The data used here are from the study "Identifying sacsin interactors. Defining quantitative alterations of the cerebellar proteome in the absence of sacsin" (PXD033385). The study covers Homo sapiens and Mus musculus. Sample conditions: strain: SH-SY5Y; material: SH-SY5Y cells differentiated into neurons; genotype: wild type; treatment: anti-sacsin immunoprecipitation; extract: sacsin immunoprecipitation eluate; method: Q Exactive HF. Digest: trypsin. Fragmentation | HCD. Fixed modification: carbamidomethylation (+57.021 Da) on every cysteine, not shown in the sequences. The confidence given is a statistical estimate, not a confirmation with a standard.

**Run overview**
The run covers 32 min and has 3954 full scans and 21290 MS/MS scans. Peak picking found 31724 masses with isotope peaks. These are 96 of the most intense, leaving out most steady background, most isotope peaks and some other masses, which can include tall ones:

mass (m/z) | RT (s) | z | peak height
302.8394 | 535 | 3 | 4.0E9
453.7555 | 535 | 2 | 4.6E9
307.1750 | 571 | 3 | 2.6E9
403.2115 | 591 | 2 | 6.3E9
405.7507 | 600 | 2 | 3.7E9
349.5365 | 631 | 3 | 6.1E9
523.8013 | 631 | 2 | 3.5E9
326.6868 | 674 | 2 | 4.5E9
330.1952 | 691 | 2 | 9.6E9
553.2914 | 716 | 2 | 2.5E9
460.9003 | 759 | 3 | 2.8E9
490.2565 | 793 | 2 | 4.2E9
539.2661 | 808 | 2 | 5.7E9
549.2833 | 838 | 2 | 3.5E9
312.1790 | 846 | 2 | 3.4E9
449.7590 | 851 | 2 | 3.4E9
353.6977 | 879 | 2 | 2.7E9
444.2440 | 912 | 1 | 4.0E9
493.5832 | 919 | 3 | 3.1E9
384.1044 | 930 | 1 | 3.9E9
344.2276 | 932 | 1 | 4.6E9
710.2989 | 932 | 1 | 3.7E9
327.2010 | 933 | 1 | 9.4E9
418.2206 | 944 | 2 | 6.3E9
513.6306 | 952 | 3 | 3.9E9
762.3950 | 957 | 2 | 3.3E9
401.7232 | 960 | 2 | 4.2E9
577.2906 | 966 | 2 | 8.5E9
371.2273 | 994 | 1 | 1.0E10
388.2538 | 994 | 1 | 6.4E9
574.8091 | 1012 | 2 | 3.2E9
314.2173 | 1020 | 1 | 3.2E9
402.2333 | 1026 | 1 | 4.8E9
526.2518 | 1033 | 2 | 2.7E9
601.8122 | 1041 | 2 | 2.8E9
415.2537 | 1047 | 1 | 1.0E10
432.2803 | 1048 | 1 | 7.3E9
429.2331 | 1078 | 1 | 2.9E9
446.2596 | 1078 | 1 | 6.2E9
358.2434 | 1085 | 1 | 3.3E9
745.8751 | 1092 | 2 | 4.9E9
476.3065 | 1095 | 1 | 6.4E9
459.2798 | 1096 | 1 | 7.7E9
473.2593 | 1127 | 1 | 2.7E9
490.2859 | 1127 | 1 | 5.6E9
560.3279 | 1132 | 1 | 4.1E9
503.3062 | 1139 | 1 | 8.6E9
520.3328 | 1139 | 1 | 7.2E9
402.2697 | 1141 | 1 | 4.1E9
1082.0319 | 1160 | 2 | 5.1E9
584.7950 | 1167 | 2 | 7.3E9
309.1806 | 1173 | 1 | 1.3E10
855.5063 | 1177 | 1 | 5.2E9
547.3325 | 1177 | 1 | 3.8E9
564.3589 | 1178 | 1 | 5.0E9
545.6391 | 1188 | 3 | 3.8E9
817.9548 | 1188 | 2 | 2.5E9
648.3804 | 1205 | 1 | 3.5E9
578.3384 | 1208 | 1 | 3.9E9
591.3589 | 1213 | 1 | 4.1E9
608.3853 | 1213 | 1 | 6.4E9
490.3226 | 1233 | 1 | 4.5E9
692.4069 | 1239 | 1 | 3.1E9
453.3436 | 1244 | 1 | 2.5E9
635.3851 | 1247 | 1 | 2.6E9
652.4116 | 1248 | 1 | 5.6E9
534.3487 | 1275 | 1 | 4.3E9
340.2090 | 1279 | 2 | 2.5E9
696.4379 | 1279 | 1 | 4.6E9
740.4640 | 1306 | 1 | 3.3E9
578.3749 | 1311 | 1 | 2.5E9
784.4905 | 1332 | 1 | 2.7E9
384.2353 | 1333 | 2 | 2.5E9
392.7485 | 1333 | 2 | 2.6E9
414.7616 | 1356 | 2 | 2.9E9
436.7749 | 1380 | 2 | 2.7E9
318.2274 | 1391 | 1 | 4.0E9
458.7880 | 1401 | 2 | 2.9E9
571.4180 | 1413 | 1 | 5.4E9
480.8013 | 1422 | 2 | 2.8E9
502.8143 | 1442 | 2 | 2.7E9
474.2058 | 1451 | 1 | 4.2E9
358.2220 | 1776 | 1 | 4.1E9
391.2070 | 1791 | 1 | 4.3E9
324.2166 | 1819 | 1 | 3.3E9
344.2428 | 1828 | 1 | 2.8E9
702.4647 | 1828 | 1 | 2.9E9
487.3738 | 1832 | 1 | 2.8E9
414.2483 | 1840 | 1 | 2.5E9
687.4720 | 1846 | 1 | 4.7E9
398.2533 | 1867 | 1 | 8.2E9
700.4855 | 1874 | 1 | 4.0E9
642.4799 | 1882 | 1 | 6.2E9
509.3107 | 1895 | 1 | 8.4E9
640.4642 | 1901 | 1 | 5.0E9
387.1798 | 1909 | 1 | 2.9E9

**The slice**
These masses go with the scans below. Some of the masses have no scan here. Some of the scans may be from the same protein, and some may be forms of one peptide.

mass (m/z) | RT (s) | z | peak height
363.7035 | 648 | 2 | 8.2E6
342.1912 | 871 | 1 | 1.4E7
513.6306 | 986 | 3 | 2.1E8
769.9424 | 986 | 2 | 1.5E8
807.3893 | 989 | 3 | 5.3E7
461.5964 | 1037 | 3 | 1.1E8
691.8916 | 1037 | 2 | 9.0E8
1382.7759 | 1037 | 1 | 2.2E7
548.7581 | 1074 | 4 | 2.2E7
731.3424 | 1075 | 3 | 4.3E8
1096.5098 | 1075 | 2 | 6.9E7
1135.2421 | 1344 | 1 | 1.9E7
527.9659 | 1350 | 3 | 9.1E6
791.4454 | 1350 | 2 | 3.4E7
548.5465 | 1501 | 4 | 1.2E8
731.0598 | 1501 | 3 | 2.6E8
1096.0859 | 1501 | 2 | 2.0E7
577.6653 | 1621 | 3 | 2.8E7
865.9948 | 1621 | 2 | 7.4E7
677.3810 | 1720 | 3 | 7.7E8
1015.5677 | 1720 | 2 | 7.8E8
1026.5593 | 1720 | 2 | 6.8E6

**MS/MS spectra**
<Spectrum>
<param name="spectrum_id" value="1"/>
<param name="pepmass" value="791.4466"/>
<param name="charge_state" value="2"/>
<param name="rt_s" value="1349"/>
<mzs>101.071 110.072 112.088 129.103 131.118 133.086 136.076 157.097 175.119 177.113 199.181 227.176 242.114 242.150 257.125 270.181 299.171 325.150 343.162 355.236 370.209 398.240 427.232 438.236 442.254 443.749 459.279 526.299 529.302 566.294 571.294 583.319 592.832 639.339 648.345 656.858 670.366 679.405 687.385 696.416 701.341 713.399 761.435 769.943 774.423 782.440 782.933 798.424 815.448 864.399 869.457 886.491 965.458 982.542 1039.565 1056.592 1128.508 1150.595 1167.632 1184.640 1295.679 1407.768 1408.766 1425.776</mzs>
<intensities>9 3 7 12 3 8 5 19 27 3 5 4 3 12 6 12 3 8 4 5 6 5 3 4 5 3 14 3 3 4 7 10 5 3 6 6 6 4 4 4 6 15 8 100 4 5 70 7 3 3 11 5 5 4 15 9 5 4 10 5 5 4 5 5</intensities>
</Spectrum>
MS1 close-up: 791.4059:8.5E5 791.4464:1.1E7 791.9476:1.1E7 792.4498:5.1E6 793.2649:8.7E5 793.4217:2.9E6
Annotated peaks: 175.119 = y1 +R; 459.279 = y4 +AGR; 687.385 = y6 +VE; 815.448 = y7 +Q; 886.491 = y8 +A; 443.749 = y8++; 1056.592 = y10 +GL; 1184.640 = y11 +Q; 592.832 = y11++; 656.858 = y12++ +Q; 1425.776 = y13 +L; 713.399 = y13++; 157.097 = b1 +[Carbamyl]-L; 270.181 = b2 +L; 398.240 = b3 +Q; 526.299 = b4 +Q; 583.319 = b5 +G; 1407.768 = b13; 442.254 = y4-NH3; 571.294 = y5-NH3; 670.366 = y6-NH3; 798.424 = y7-NH3; 869.457 = y8-NH3; 982.542 = y9-NH3; 1039.565 = y10-NH3; 1167.632 = y11-NH3; 1295.679 = y12-NH3; 648.345 = y12-NH3++; 1408.766 = y13-NH3; 566.294 = b5-NH3; 129.103 = a1; 782.440 = parent-H2O++; 782.933 = parent-NH3++; 242.150 = internal LQ; 257.125 = internal QQ; 299.171 = internal QGL; 370.209 = internal LQQ; 427.232 = internal LQQG; 101.071 = imm Q; 112.088 = imm R-NH3
Leading candidate: [Carbamyl]-LLQQGLAQVEAGRR
ID confidence: very likely
From: Neurosecretory protein VGF (VGF, O15240)

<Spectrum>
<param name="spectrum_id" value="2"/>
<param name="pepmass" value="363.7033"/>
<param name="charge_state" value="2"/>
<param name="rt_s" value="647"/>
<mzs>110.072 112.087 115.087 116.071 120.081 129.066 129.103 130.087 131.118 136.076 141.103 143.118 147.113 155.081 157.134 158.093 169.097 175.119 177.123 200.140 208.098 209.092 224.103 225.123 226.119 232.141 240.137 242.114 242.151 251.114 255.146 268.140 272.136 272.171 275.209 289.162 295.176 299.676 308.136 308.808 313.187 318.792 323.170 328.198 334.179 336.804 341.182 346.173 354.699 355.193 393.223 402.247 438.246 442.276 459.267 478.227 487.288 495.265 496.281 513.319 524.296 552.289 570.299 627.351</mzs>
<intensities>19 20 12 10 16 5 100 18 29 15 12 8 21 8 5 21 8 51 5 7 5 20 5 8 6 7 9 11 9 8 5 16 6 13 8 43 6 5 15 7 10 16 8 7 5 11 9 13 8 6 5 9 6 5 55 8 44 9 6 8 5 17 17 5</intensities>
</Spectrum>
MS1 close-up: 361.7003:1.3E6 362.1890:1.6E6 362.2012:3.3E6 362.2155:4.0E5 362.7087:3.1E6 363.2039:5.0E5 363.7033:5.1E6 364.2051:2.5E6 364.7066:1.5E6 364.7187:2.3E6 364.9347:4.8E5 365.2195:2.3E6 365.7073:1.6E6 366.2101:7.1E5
Annotated peaks: 175.119 = y1 +R; 232.141 = y2 +G; 289.162 = y3 +G; 402.247 = y4 +L; 459.267 = y5 +G; 268.140 = b2 +[Gln->pyro-Glu]-QR; 438.246 = b4 +GL; 495.265 = b5 +G; 552.289 = b6 +G; 158.093 = y1-NH3; 272.136 = y3-NH3; 299.676 = y6-NH3++; 251.114 = b2-NH3; 308.136 = b3-NH3; 524.296 = a6; 354.699 = parent-H2O++; 355.193 = parent-NH3++; 112.087 = imm R-NH3
Leading candidate: [Gln->pyro-Glu]-QRGLGGR
ID confidence: near certain
From: Neurosecretory protein VGF (VGF, O15240)

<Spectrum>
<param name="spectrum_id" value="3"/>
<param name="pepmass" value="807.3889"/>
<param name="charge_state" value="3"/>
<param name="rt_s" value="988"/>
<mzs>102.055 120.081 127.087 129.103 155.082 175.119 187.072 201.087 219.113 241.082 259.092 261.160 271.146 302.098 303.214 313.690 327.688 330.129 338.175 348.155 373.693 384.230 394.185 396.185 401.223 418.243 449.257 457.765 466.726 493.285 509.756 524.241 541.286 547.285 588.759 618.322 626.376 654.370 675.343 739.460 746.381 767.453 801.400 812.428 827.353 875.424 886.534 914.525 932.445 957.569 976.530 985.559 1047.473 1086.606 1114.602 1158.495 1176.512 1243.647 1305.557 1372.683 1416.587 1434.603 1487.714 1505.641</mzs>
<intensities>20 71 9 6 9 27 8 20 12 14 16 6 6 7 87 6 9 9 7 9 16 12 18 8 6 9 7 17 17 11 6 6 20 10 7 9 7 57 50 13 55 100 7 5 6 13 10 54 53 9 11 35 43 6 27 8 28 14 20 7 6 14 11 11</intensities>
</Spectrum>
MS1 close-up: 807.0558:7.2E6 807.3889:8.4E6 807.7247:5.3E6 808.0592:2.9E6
Annotated peaks: 175.119 = y1 +R; 303.214 = y2 +K; 418.243 = y3 +D; 547.285 = y4 +E; 618.322 = y5 +A; 675.343 = y6 +G; 338.175 = y6++; 746.381 = y7 +A; 373.693 = y7++; 875.424 = y8 +E; 932.445 = y9 +G; 466.726 = y9++; 1047.473 = y10 +D; 524.241 = y10++; 1176.512 = y11 +E; 588.759 = y11++; 1305.557 = y12 +E; 1434.603 = y13 +E; 1505.641 = y14 +A; 541.286 = b5; 271.146 = b5++; 654.370 = b6 +L; 327.688 = b6++; 767.453 = b7 +L; 384.230 = b7++; 914.525 = b8 +F; 457.765 = b8++; 985.559 = b9 +A; 493.285 = b9++; 1114.602 = b10 +E; 1243.647 = b11 +E; 1372.683 = b12 +E; 1487.714 = b13 +D; 1158.495 = y11-H2O; 1416.587 = y13-H2O; 626.376 = a6; 739.460 = a7; 886.534 = a8; 957.569 = a9; 1086.606 = a10; 187.072 = internal GE; 201.087 = internal AE; 219.113 = internal FA; 241.082 = internal EE-H2O; 259.092 = internal EE; 261.160 = internal LF; 302.098 = internal EDG; 330.129 = internal AEE; 348.155 = internal FAE; 102.055 = imm E; 120.081 = imm F
Leading candidate: ARQNALLFAEEEDGEAGAEDKR via the M+1 peak
ID confidence: near certain
From: Neurosecretory protein VGF (VGF, O15240)

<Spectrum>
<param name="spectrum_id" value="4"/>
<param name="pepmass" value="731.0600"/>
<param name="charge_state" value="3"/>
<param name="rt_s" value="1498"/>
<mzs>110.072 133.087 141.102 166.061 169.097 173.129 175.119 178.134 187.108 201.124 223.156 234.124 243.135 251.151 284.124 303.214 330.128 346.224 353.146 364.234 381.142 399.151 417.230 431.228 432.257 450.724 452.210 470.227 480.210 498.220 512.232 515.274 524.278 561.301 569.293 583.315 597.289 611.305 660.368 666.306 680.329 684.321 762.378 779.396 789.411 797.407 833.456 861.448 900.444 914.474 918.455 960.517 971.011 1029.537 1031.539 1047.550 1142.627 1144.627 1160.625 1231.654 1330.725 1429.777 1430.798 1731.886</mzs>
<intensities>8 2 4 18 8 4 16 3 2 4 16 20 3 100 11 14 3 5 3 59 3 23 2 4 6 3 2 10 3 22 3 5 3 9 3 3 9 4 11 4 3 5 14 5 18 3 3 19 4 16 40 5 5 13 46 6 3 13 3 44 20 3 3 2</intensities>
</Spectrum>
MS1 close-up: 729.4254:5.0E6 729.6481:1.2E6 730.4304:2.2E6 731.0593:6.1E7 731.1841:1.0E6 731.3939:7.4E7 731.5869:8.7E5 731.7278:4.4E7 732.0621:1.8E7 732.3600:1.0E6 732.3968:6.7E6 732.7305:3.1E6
Annotated peaks: 175.119 = y1 +R; 303.214 = y2 +K; 432.257 = y3 +E; 561.301 = y4 +E; 660.368 = y5 +V; 789.411 = y6 +E; 918.455 = y7 +E; 1031.539 = y8 +I; 1144.627 = y9 +I; 1231.654 = y10 +S; 1330.725 = y11 +V; 914.474 = y16++; 971.011 = y17++ +L; 251.151 = b2 +LH; 364.234 = b3 +L; 762.378 = b7; 861.448 = b8 +V; 431.228 = b8++; 960.517 = b9 +V; 1047.550 = b10 +S; 524.278 = b10++; 1160.625 = b11 +I; 900.444 = y7-H2O; 450.724 = y7-H2O++; 346.224 = b3-H2O; 1029.537 = b10-H2O; 515.274 = b10-H2O++; 1142.627 = b11-H2O; 223.156 = a2; 833.456 = a8; 141.102 = internal PA-CO; 169.097 = internal PA; 173.129 = internal SI-CO; 187.108 = internal VS; 201.124 = internal SI; 243.135 = internal IE; 284.124 = internal PAD; 330.128 = internal DDV; 399.151 = internal PADD; 498.220 = internal PADDV; 597.289 = internal PADDVV; 110.072 = imm H
Leading candidate: LHLPADDVVSIIEEVEEKR
ID confidence: near certain
From: Neurosecretory protein VGF (VGF, O15240)

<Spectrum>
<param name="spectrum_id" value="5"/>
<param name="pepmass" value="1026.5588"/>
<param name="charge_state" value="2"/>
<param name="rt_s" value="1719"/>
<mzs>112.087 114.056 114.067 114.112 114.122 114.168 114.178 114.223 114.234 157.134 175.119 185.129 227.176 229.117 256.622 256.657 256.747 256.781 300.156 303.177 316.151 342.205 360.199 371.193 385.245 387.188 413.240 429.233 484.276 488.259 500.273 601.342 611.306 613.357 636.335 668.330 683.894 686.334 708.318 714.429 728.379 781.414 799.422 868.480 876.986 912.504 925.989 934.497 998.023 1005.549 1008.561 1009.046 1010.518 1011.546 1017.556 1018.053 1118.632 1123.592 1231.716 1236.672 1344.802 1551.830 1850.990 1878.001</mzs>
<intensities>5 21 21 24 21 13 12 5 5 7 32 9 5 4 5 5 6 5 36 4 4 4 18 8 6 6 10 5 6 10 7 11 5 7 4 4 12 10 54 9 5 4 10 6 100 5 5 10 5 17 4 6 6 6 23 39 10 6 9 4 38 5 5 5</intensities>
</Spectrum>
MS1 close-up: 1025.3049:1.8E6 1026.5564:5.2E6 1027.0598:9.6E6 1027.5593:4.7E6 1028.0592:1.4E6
Annotated peaks: no assignments
Leading candidate: no reliable match

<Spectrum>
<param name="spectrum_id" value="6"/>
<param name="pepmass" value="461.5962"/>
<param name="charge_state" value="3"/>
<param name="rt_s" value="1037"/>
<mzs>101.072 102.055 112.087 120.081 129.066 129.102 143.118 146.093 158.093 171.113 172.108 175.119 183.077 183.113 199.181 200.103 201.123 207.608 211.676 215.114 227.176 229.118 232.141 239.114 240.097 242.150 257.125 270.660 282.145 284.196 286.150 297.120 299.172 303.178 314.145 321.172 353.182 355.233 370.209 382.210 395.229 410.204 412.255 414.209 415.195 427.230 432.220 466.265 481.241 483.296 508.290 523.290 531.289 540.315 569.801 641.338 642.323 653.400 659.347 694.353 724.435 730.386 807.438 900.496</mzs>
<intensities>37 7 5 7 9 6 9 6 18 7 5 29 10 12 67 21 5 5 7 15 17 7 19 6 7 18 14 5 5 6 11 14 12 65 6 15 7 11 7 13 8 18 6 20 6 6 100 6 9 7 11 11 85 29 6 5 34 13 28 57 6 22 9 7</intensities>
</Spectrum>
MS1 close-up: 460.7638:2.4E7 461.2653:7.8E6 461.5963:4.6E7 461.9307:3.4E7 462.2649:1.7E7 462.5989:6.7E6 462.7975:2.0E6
Annotated peaks: 175.119 = y1 +R; 232.141 = y2 +G; 303.178 = y3 +A; 432.220 = y4 +E; 531.289 = y5 +V; 659.347 = y6 +Q; 730.386 = y7 +A; 900.496 = y9 +GL; 227.176 = b2 +LL; 355.233 = b3 +Q; 483.296 = b4 +Q; 540.315 = b5 +G; 653.400 = b6 +L; 724.435 = b7 +A; 158.093 = y1-NH3; 215.114 = y2-NH3; 286.150 = y3-NH3; 414.209 = y4-H2O; 415.195 = y4-NH3; 207.608 = y4-H2O++; 641.338 = y6-H2O; 642.323 = y6-NH3; 321.172 = y6-H2O++; 569.801 = y11-H2O++; 466.265 = b4-NH3; 523.290 = b5-NH3; 199.181 = a2; 129.066 = internal AG; 143.118 = internal GL-CO; 171.113 = internal GL; 172.108 = internal AQ-CO; 200.103 = internal AQ; 201.123 = internal VE-CO; 229.118 = internal VE; 242.150 = internal LQ; 257.125 = internal QQ; 299.172 = internal QGL; 314.145 = internal QQG; 370.209 = internal LQQ; 412.255 = internal LAQV; 427.230 = internal LQQG; 101.072 = imm Q; 102.055 = imm E; 112.087 = imm R-NH3
Leading candidate: LLQQGLAQVEAGR
ID confidence: near certain
From: Neurosecretory protein VGF (VGF, O15240)
Probably co-isolated: LIGEYGLR/2 at m/z 460.76, with 284.196 = b3; 508.290 = y4; 694.353 = y6; 807.438 = y7

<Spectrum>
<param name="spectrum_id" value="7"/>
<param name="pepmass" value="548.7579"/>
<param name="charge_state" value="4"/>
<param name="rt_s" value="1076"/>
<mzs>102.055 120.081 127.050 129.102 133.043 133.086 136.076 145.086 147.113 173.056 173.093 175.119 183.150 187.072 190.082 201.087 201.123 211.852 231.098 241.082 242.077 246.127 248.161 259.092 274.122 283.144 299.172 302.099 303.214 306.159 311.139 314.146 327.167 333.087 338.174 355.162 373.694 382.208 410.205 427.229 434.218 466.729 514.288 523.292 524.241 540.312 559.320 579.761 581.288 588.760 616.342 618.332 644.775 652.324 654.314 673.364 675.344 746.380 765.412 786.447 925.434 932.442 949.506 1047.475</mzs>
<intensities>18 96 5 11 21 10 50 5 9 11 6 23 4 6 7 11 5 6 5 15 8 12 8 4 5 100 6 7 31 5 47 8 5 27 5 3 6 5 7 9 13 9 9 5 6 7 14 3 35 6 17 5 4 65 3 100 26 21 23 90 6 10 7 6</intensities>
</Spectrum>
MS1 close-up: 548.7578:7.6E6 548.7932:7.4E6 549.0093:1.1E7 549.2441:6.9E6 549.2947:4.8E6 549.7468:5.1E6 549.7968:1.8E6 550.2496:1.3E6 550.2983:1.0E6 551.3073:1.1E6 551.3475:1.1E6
Annotated peaks: 175.119 = y1 +R; 303.214 = y2 +K; 675.344 = y6; 338.174 = y6++; 746.380 = y7 +A; 373.694 = y7++; 932.442 = y9 +GE; 466.729 = y9++; 1047.475 = y10 +D; 524.241 = y10++; 588.760 = y11++ +E; 314.146 = b3 +QNA; 427.229 = b4 +L; 540.312 = b5 +L; 579.761 = y11-H2O++; 644.775 = y12-NH3++; 410.205 = b4-NH3; 523.292 = b5-NH3; 299.172 = internal NAL; 302.099 = internal EDG; 102.055 = imm E; 120.081 = imm F
Leading candidate: QNALLFAEEEDGEAGAEDKR
ID confidence: near certain
From: Neurosecretory protein VGF (VGF, O15240)

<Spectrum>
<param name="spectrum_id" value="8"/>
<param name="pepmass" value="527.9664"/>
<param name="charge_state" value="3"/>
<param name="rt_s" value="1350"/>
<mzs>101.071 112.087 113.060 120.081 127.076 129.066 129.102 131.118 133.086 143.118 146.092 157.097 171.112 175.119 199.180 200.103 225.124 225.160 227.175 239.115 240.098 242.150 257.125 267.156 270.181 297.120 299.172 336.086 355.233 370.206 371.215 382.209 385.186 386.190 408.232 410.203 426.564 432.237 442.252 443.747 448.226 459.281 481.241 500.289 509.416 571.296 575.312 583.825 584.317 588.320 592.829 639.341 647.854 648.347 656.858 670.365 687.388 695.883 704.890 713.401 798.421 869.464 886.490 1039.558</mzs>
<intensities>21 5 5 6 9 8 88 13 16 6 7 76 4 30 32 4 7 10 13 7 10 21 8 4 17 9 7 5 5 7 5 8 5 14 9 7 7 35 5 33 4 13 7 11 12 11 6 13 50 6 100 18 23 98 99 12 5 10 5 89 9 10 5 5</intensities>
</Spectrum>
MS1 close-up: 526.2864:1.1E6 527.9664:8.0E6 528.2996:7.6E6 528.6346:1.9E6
Same neutral mass as scan 1, in a different charge state and at about the same time. Shared peaks include scan 1's y1, y4, y6, y8, y8++, y11++, y12++ and y13++.
Annotated peaks: 175.119 = y1 +R; 459.281 = y4 +AGR; 588.320 = y5 +E; 687.388 = y6 +V; 408.232 = y7++ +Q; 886.490 = y8 +A; 443.747 = y8++; 500.289 = y9++ +L; 592.829 = y11++ +QG; 656.858 = y12++ +Q; 713.401 = y13++ +L; 157.097 = b1 +[Carbamyl]-L; 270.181 = b2 +L; 371.215 = y3-NH3; 442.252 = y4-NH3; 571.296 = y5-NH3; 670.365 = y6-NH3; 798.421 = y7-NH3; 869.464 = y8-NH3; 1039.558 = y10-NH3; 583.825 = y11-H2O++; 584.317 = y11-NH3++; 647.854 = y12-H2O++; 648.347 = y12-NH3++; 704.890 = y13-NH3++; 695.883 = b13-NH3++; 129.102 = a1; 129.066 = internal AG; 143.118 = internal GL-CO; 171.112 = internal GL; 200.103 = internal AQ; 242.150 = internal LQ; 257.125 = internal QQ; 299.172 = internal QGL; 370.206 = internal LQQ; 101.071 = imm Q; 112.087 = imm R-NH3
Leading candidate: [Carbamyl]-LLQQGLAQVEAGRR
ID confidence: very likely
From: Neurosecretory protein VGF (VGF, O15240)

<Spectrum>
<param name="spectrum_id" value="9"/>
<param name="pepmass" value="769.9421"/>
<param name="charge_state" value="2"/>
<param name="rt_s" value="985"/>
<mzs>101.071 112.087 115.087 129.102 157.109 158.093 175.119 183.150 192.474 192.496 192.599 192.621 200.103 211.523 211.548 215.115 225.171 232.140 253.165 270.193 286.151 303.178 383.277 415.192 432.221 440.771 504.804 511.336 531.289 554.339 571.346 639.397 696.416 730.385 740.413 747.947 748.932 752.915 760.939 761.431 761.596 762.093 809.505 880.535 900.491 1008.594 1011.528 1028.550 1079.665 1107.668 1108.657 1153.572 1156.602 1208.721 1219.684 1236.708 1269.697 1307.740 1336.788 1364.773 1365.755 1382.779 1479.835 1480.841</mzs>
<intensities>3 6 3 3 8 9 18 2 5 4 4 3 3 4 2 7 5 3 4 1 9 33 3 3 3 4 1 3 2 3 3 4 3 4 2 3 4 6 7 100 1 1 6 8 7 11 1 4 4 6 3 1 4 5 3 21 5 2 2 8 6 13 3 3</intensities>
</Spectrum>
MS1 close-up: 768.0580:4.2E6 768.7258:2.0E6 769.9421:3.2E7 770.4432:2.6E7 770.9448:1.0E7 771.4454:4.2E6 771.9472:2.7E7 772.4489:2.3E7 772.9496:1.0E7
Against scan 6, this peptide measures about 156.10 Da heavier. Shared peaks include scan 6's y1, y2, y3, y4, y5, y7 and y9. Shifted by that mass: scan 6's b2 to 383.277 (b3 here), b3 to 511.336 (b4 here), b4 to 639.397 (b5 here), b5 to 696.416 (b6 here), b6 to 809.505 (b7 here).
Annotated peaks: 175.119 = y1 +R; 232.140 = y2 +G; 303.178 = y3 +A; 432.221 = y4 +E; 531.289 = y5 +V; 730.385 = y7 +AQ; 900.491 = y9 +GL; 1028.550 = y10 +Q; 1156.602 = y11 +Q; 1269.697 = y12 +L; 1382.779 = y13 +L; 270.193 = b2 +RL; 383.277 = b3 +L; 511.336 = b4 +Q; 639.397 = b5 +Q; 696.416 = b6 +G; 809.505 = b7 +L; 880.535 = b8 +A; 440.771 = b8++; 1008.594 = b9 +Q; 504.804 = b9++; 1107.668 = b10 +V; 554.339 = b10++; 1236.708 = b11 +E; 1307.740 = b12 +A; 1364.773 = b13 +G; 157.109 = y1-H2O; 158.093 = y1-NH3; 215.115 = y2-NH3; 286.151 = y3-NH3; 415.192 = y4-NH3; 1011.528 = y10-NH3; 1365.755 = y13-NH3; 253.165 = b2-NH3; 1219.684 = b11-NH3; 1079.665 = a10; 1208.721 = a11; 760.939 = parent-H2O++; 761.431 = parent-NH3++; 200.103 = internal AQ; 101.071 = imm Q; 112.087 = imm R-NH3
Leading candidate: RLLQQGLAQVEAGR
ID confidence: near certain
From: Neurosecretory protein VGF (VGF, O15240)

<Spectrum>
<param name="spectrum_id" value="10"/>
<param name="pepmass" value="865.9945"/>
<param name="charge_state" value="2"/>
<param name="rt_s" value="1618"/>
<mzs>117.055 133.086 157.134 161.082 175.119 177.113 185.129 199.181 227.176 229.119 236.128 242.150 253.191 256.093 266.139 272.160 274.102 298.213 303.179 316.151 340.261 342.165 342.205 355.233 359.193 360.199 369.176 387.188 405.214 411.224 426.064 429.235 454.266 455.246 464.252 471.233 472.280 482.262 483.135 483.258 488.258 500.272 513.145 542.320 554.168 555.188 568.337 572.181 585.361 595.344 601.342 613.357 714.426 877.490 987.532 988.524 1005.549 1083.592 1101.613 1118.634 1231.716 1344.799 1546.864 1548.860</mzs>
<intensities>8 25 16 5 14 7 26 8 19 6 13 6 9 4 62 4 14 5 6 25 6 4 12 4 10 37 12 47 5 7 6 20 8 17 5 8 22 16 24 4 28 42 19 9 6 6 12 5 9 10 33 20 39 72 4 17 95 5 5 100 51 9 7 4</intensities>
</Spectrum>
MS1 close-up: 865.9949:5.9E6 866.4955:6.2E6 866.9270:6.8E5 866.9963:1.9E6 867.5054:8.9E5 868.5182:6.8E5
Annotated peaks: 175.119 = y1 +R; 303.179 = y3 +GA; 360.199 = y4 +G; 488.258 = y5 +Q; 601.342 = y6 +L; 714.426 = y7 +L; 877.490 = y8 +Y; 1005.549 = y9 +Q; 1118.634 = y10 +L; 1231.716 = y11 +L; 1344.799 = y12 +L; 1546.864 = y14 +SD; 185.129 = b2 +LA; 272.160 = b3 +S; 387.188 = b4 +D; 500.272 = b5 +L; 613.357 = b6 +L; 471.233 = y5-NH3; 988.524 = y9-NH3; 1101.613 = y10-NH3; 369.176 = b4-H2O; 482.262 = b5-H2O; 595.344 = b6-H2O; 157.134 = a2; 359.193 = a4; 472.280 = a5; 585.361 = a6; 199.181 = internal LL-CO; 227.176 = internal LL; 229.119 = internal DL; 242.150 = internal LQ; 256.093 = internal ASD-H2O; 274.102 = internal ASD; 316.151 = internal SDL; 340.261 = internal LLL; 342.205 = internal DLL; 355.233 = internal LLQ; 405.214 = internal LQY; 429.235 = internal SDLL
Leading candidate: LASDLLLQYLLQGGAR
ID confidence: near certain
From: Neurosecretory protein VGF (VGF, O15240)

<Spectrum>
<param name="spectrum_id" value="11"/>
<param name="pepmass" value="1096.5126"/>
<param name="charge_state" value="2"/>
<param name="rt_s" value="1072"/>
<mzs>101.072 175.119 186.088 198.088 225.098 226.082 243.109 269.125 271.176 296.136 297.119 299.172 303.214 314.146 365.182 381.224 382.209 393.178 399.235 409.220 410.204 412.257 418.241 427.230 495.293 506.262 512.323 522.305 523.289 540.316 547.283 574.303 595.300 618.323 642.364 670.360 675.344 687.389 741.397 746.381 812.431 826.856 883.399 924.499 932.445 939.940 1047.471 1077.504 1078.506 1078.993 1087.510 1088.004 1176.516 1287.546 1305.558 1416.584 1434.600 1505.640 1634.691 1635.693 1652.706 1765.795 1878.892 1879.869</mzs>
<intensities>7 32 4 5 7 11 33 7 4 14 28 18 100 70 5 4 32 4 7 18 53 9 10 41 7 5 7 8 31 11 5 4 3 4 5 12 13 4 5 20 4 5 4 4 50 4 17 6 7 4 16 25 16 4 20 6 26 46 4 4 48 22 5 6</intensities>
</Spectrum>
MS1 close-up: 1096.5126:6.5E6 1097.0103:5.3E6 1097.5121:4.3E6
The same neutral mass as scan 7, in a different charge state and at about the same time. Recurring here: that scan's b4, b5, y1, y2, y6, y7, y9 and y10.
Annotated peaks: 175.119 = y1 +R; 303.214 = y2 +K; 418.241 = y3 +D; 547.283 = y4 +E; 618.323 = y5 +A; 675.344 = y6 +G; 746.381 = y7 +A; 932.445 = y9 +GE; 1047.471 = y10 +D; 1176.516 = y11 +E; 1305.558 = y12 +E; 1434.600 = y13 +E; 1505.640 = y14 +A; 1652.706 = y15 +F; 826.856 = y15++; 1765.795 = y16 +L; 883.399 = y16++; 939.940 = y17++ +L; 243.109 = b2 +QN; 314.146 = b3 +A; 427.230 = b4 +L; 540.316 = b5 +L; 687.389 = b6 +F; 1287.546 = y12-H2O; 1416.584 = y13-H2O; 1634.691 = y15-H2O; 1635.693 = y15-NH3; 225.098 = b2-H2O; 226.082 = b2-NH3; 296.136 = b3-H2O; 297.119 = b3-NH3; 409.220 = b4-H2O; 410.204 = b4-NH3; 522.305 = b5-H2O; 523.289 = b5-NH3; 670.360 = b6-NH3; 741.397 = b7-NH3; 101.072 = a1; 399.235 = a4; 512.323 = a5; 1087.510 = parent-H2O++; 1088.004 = parent-NH3++; 186.088 = internal NA; 299.172 = internal NAL; 412.257 = internal NALL
Leading candidate: QNALLFAEEEDGEAGAEDKR
ID confidence: near certain
From: Neurosecretory protein VGF (VGF, O15240)

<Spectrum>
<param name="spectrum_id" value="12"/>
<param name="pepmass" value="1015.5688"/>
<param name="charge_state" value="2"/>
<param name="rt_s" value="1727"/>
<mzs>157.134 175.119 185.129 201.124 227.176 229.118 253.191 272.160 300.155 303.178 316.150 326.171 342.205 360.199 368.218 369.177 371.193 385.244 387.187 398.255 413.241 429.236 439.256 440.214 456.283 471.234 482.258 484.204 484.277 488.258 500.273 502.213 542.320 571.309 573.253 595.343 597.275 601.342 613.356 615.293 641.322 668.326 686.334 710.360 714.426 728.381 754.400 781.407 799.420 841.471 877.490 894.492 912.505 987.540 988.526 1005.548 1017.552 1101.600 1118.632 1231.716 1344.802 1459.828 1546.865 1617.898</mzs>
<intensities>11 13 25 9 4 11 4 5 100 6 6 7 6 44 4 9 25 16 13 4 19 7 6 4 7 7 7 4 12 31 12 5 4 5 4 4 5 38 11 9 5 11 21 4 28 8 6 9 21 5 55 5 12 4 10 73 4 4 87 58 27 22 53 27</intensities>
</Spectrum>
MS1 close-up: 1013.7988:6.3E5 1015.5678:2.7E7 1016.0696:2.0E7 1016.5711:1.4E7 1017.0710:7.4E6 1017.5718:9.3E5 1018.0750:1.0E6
Against scan 10, this peptide measures about 299.15 Da heavier. Shared peaks include scan 10's y6, y7, y8, y9, y10, y11, y12 and y14. Moved by the same mass: scan 10's b3 to 571.309 (b6 here), b4 to 686.334 (b7 here), b5 to 799.420 (b8 here), b6 to 912.505 (b9 here).
Annotated peaks: 175.119 = y1 +R; 303.178 = y3 +GA; 360.199 = y4 +G; 488.258 = y5 +Q; 601.342 = y6 +L; 714.426 = y7 +L; 877.490 = y8 +Y; 1005.548 = y9 +Q; 1118.632 = y10 +L; 1231.716 = y11 +L; 1344.802 = y12 +L; 1459.828 = y13 +D; 1546.865 = y14 +S; 1617.898 = y15 +A; 185.129 = b2 +LA; 300.155 = b3 +D; 413.241 = b4 +L; 484.277 = b5 +A; 571.309 = b6 +S; 686.334 = b7 +D; 799.420 = b8 +L; 912.505 = b9 +L; 471.234 = y5-NH3; 988.526 = y9-NH3; 1101.600 = y10-NH3; 668.326 = b7-H2O; 781.407 = b8-H2O; 894.492 = b9-H2O; 157.134 = a2; 272.160 = a3; 385.244 = a4; 456.283 = a5; 201.124 = internal DL-CO; 227.176 = internal LL; 229.118 = internal DL; 316.150 = internal SDL; 342.205 = internal DLL; 371.193 = internal ADLA; 387.187 = internal DLAS; 429.236 = internal SDLL
Leading candidate: LADLASDLLLQYLLQGGAR
ID confidence: near certain
From: Neurosecretory protein VGF (VGF, O15240)

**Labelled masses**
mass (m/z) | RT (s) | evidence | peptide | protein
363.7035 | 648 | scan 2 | [Gln->pyro-Glu]-QRGLGGR | VGF
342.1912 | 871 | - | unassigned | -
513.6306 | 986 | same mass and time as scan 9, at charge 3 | RLLQQGLAQVEAGR | VGF
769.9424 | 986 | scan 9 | RLLQQGLAQVEAGR | VGF
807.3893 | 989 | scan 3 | ARQNALLFAEEEDGEAGAEDKR via the M+1 peak | VGF
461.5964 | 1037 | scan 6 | LLQQGLAQVEAGR | VGF
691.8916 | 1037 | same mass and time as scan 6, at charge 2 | LLQQGLAQVEAGR | VGF
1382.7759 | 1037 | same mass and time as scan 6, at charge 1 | LLQQGLAQVEAGR | VGF
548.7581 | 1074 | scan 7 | QNALLFAEEEDGEAGAEDKR | VGF
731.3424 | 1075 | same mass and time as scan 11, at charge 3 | QNALLFAEEEDGEAGAEDKR | VGF
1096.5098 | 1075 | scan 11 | QNALLFAEEEDGEAGAEDKR | VGF
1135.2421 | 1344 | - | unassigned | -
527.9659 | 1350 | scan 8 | [Carbamyl]-LLQQGLAQVEAGRR | VGF
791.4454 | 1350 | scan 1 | [Carbamyl]-LLQQGLAQVEAGRR | VGF
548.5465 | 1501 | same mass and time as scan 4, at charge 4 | LHLPADDVVSIIEEVEEKR | VGF
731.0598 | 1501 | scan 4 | LHLPADDVVSIIEEVEEKR | VGF
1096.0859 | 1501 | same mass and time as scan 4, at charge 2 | LHLPADDVVSIIEEVEEKR | VGF
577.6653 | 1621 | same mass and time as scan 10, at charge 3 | LASDLLLQYLLQGGAR | VGF
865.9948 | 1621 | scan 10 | LASDLLLQYLLQGGAR | VGF
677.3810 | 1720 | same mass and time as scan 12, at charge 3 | LADLASDLLLQYLLQGGAR | VGF
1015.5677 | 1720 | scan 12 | LADLASDLLLQYLLQGGAR | VGF
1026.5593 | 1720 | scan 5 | unassigned | -

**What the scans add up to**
- Scans 1, 2, 3, 4, 6, 7, 8, 9, 10, 11 and 12: 9 peptides of Neurosecretory protein VGF (VGF, O15240). These scans cover residues 295-309, 324-349, 398-419 and 462-480 of its 615 residues.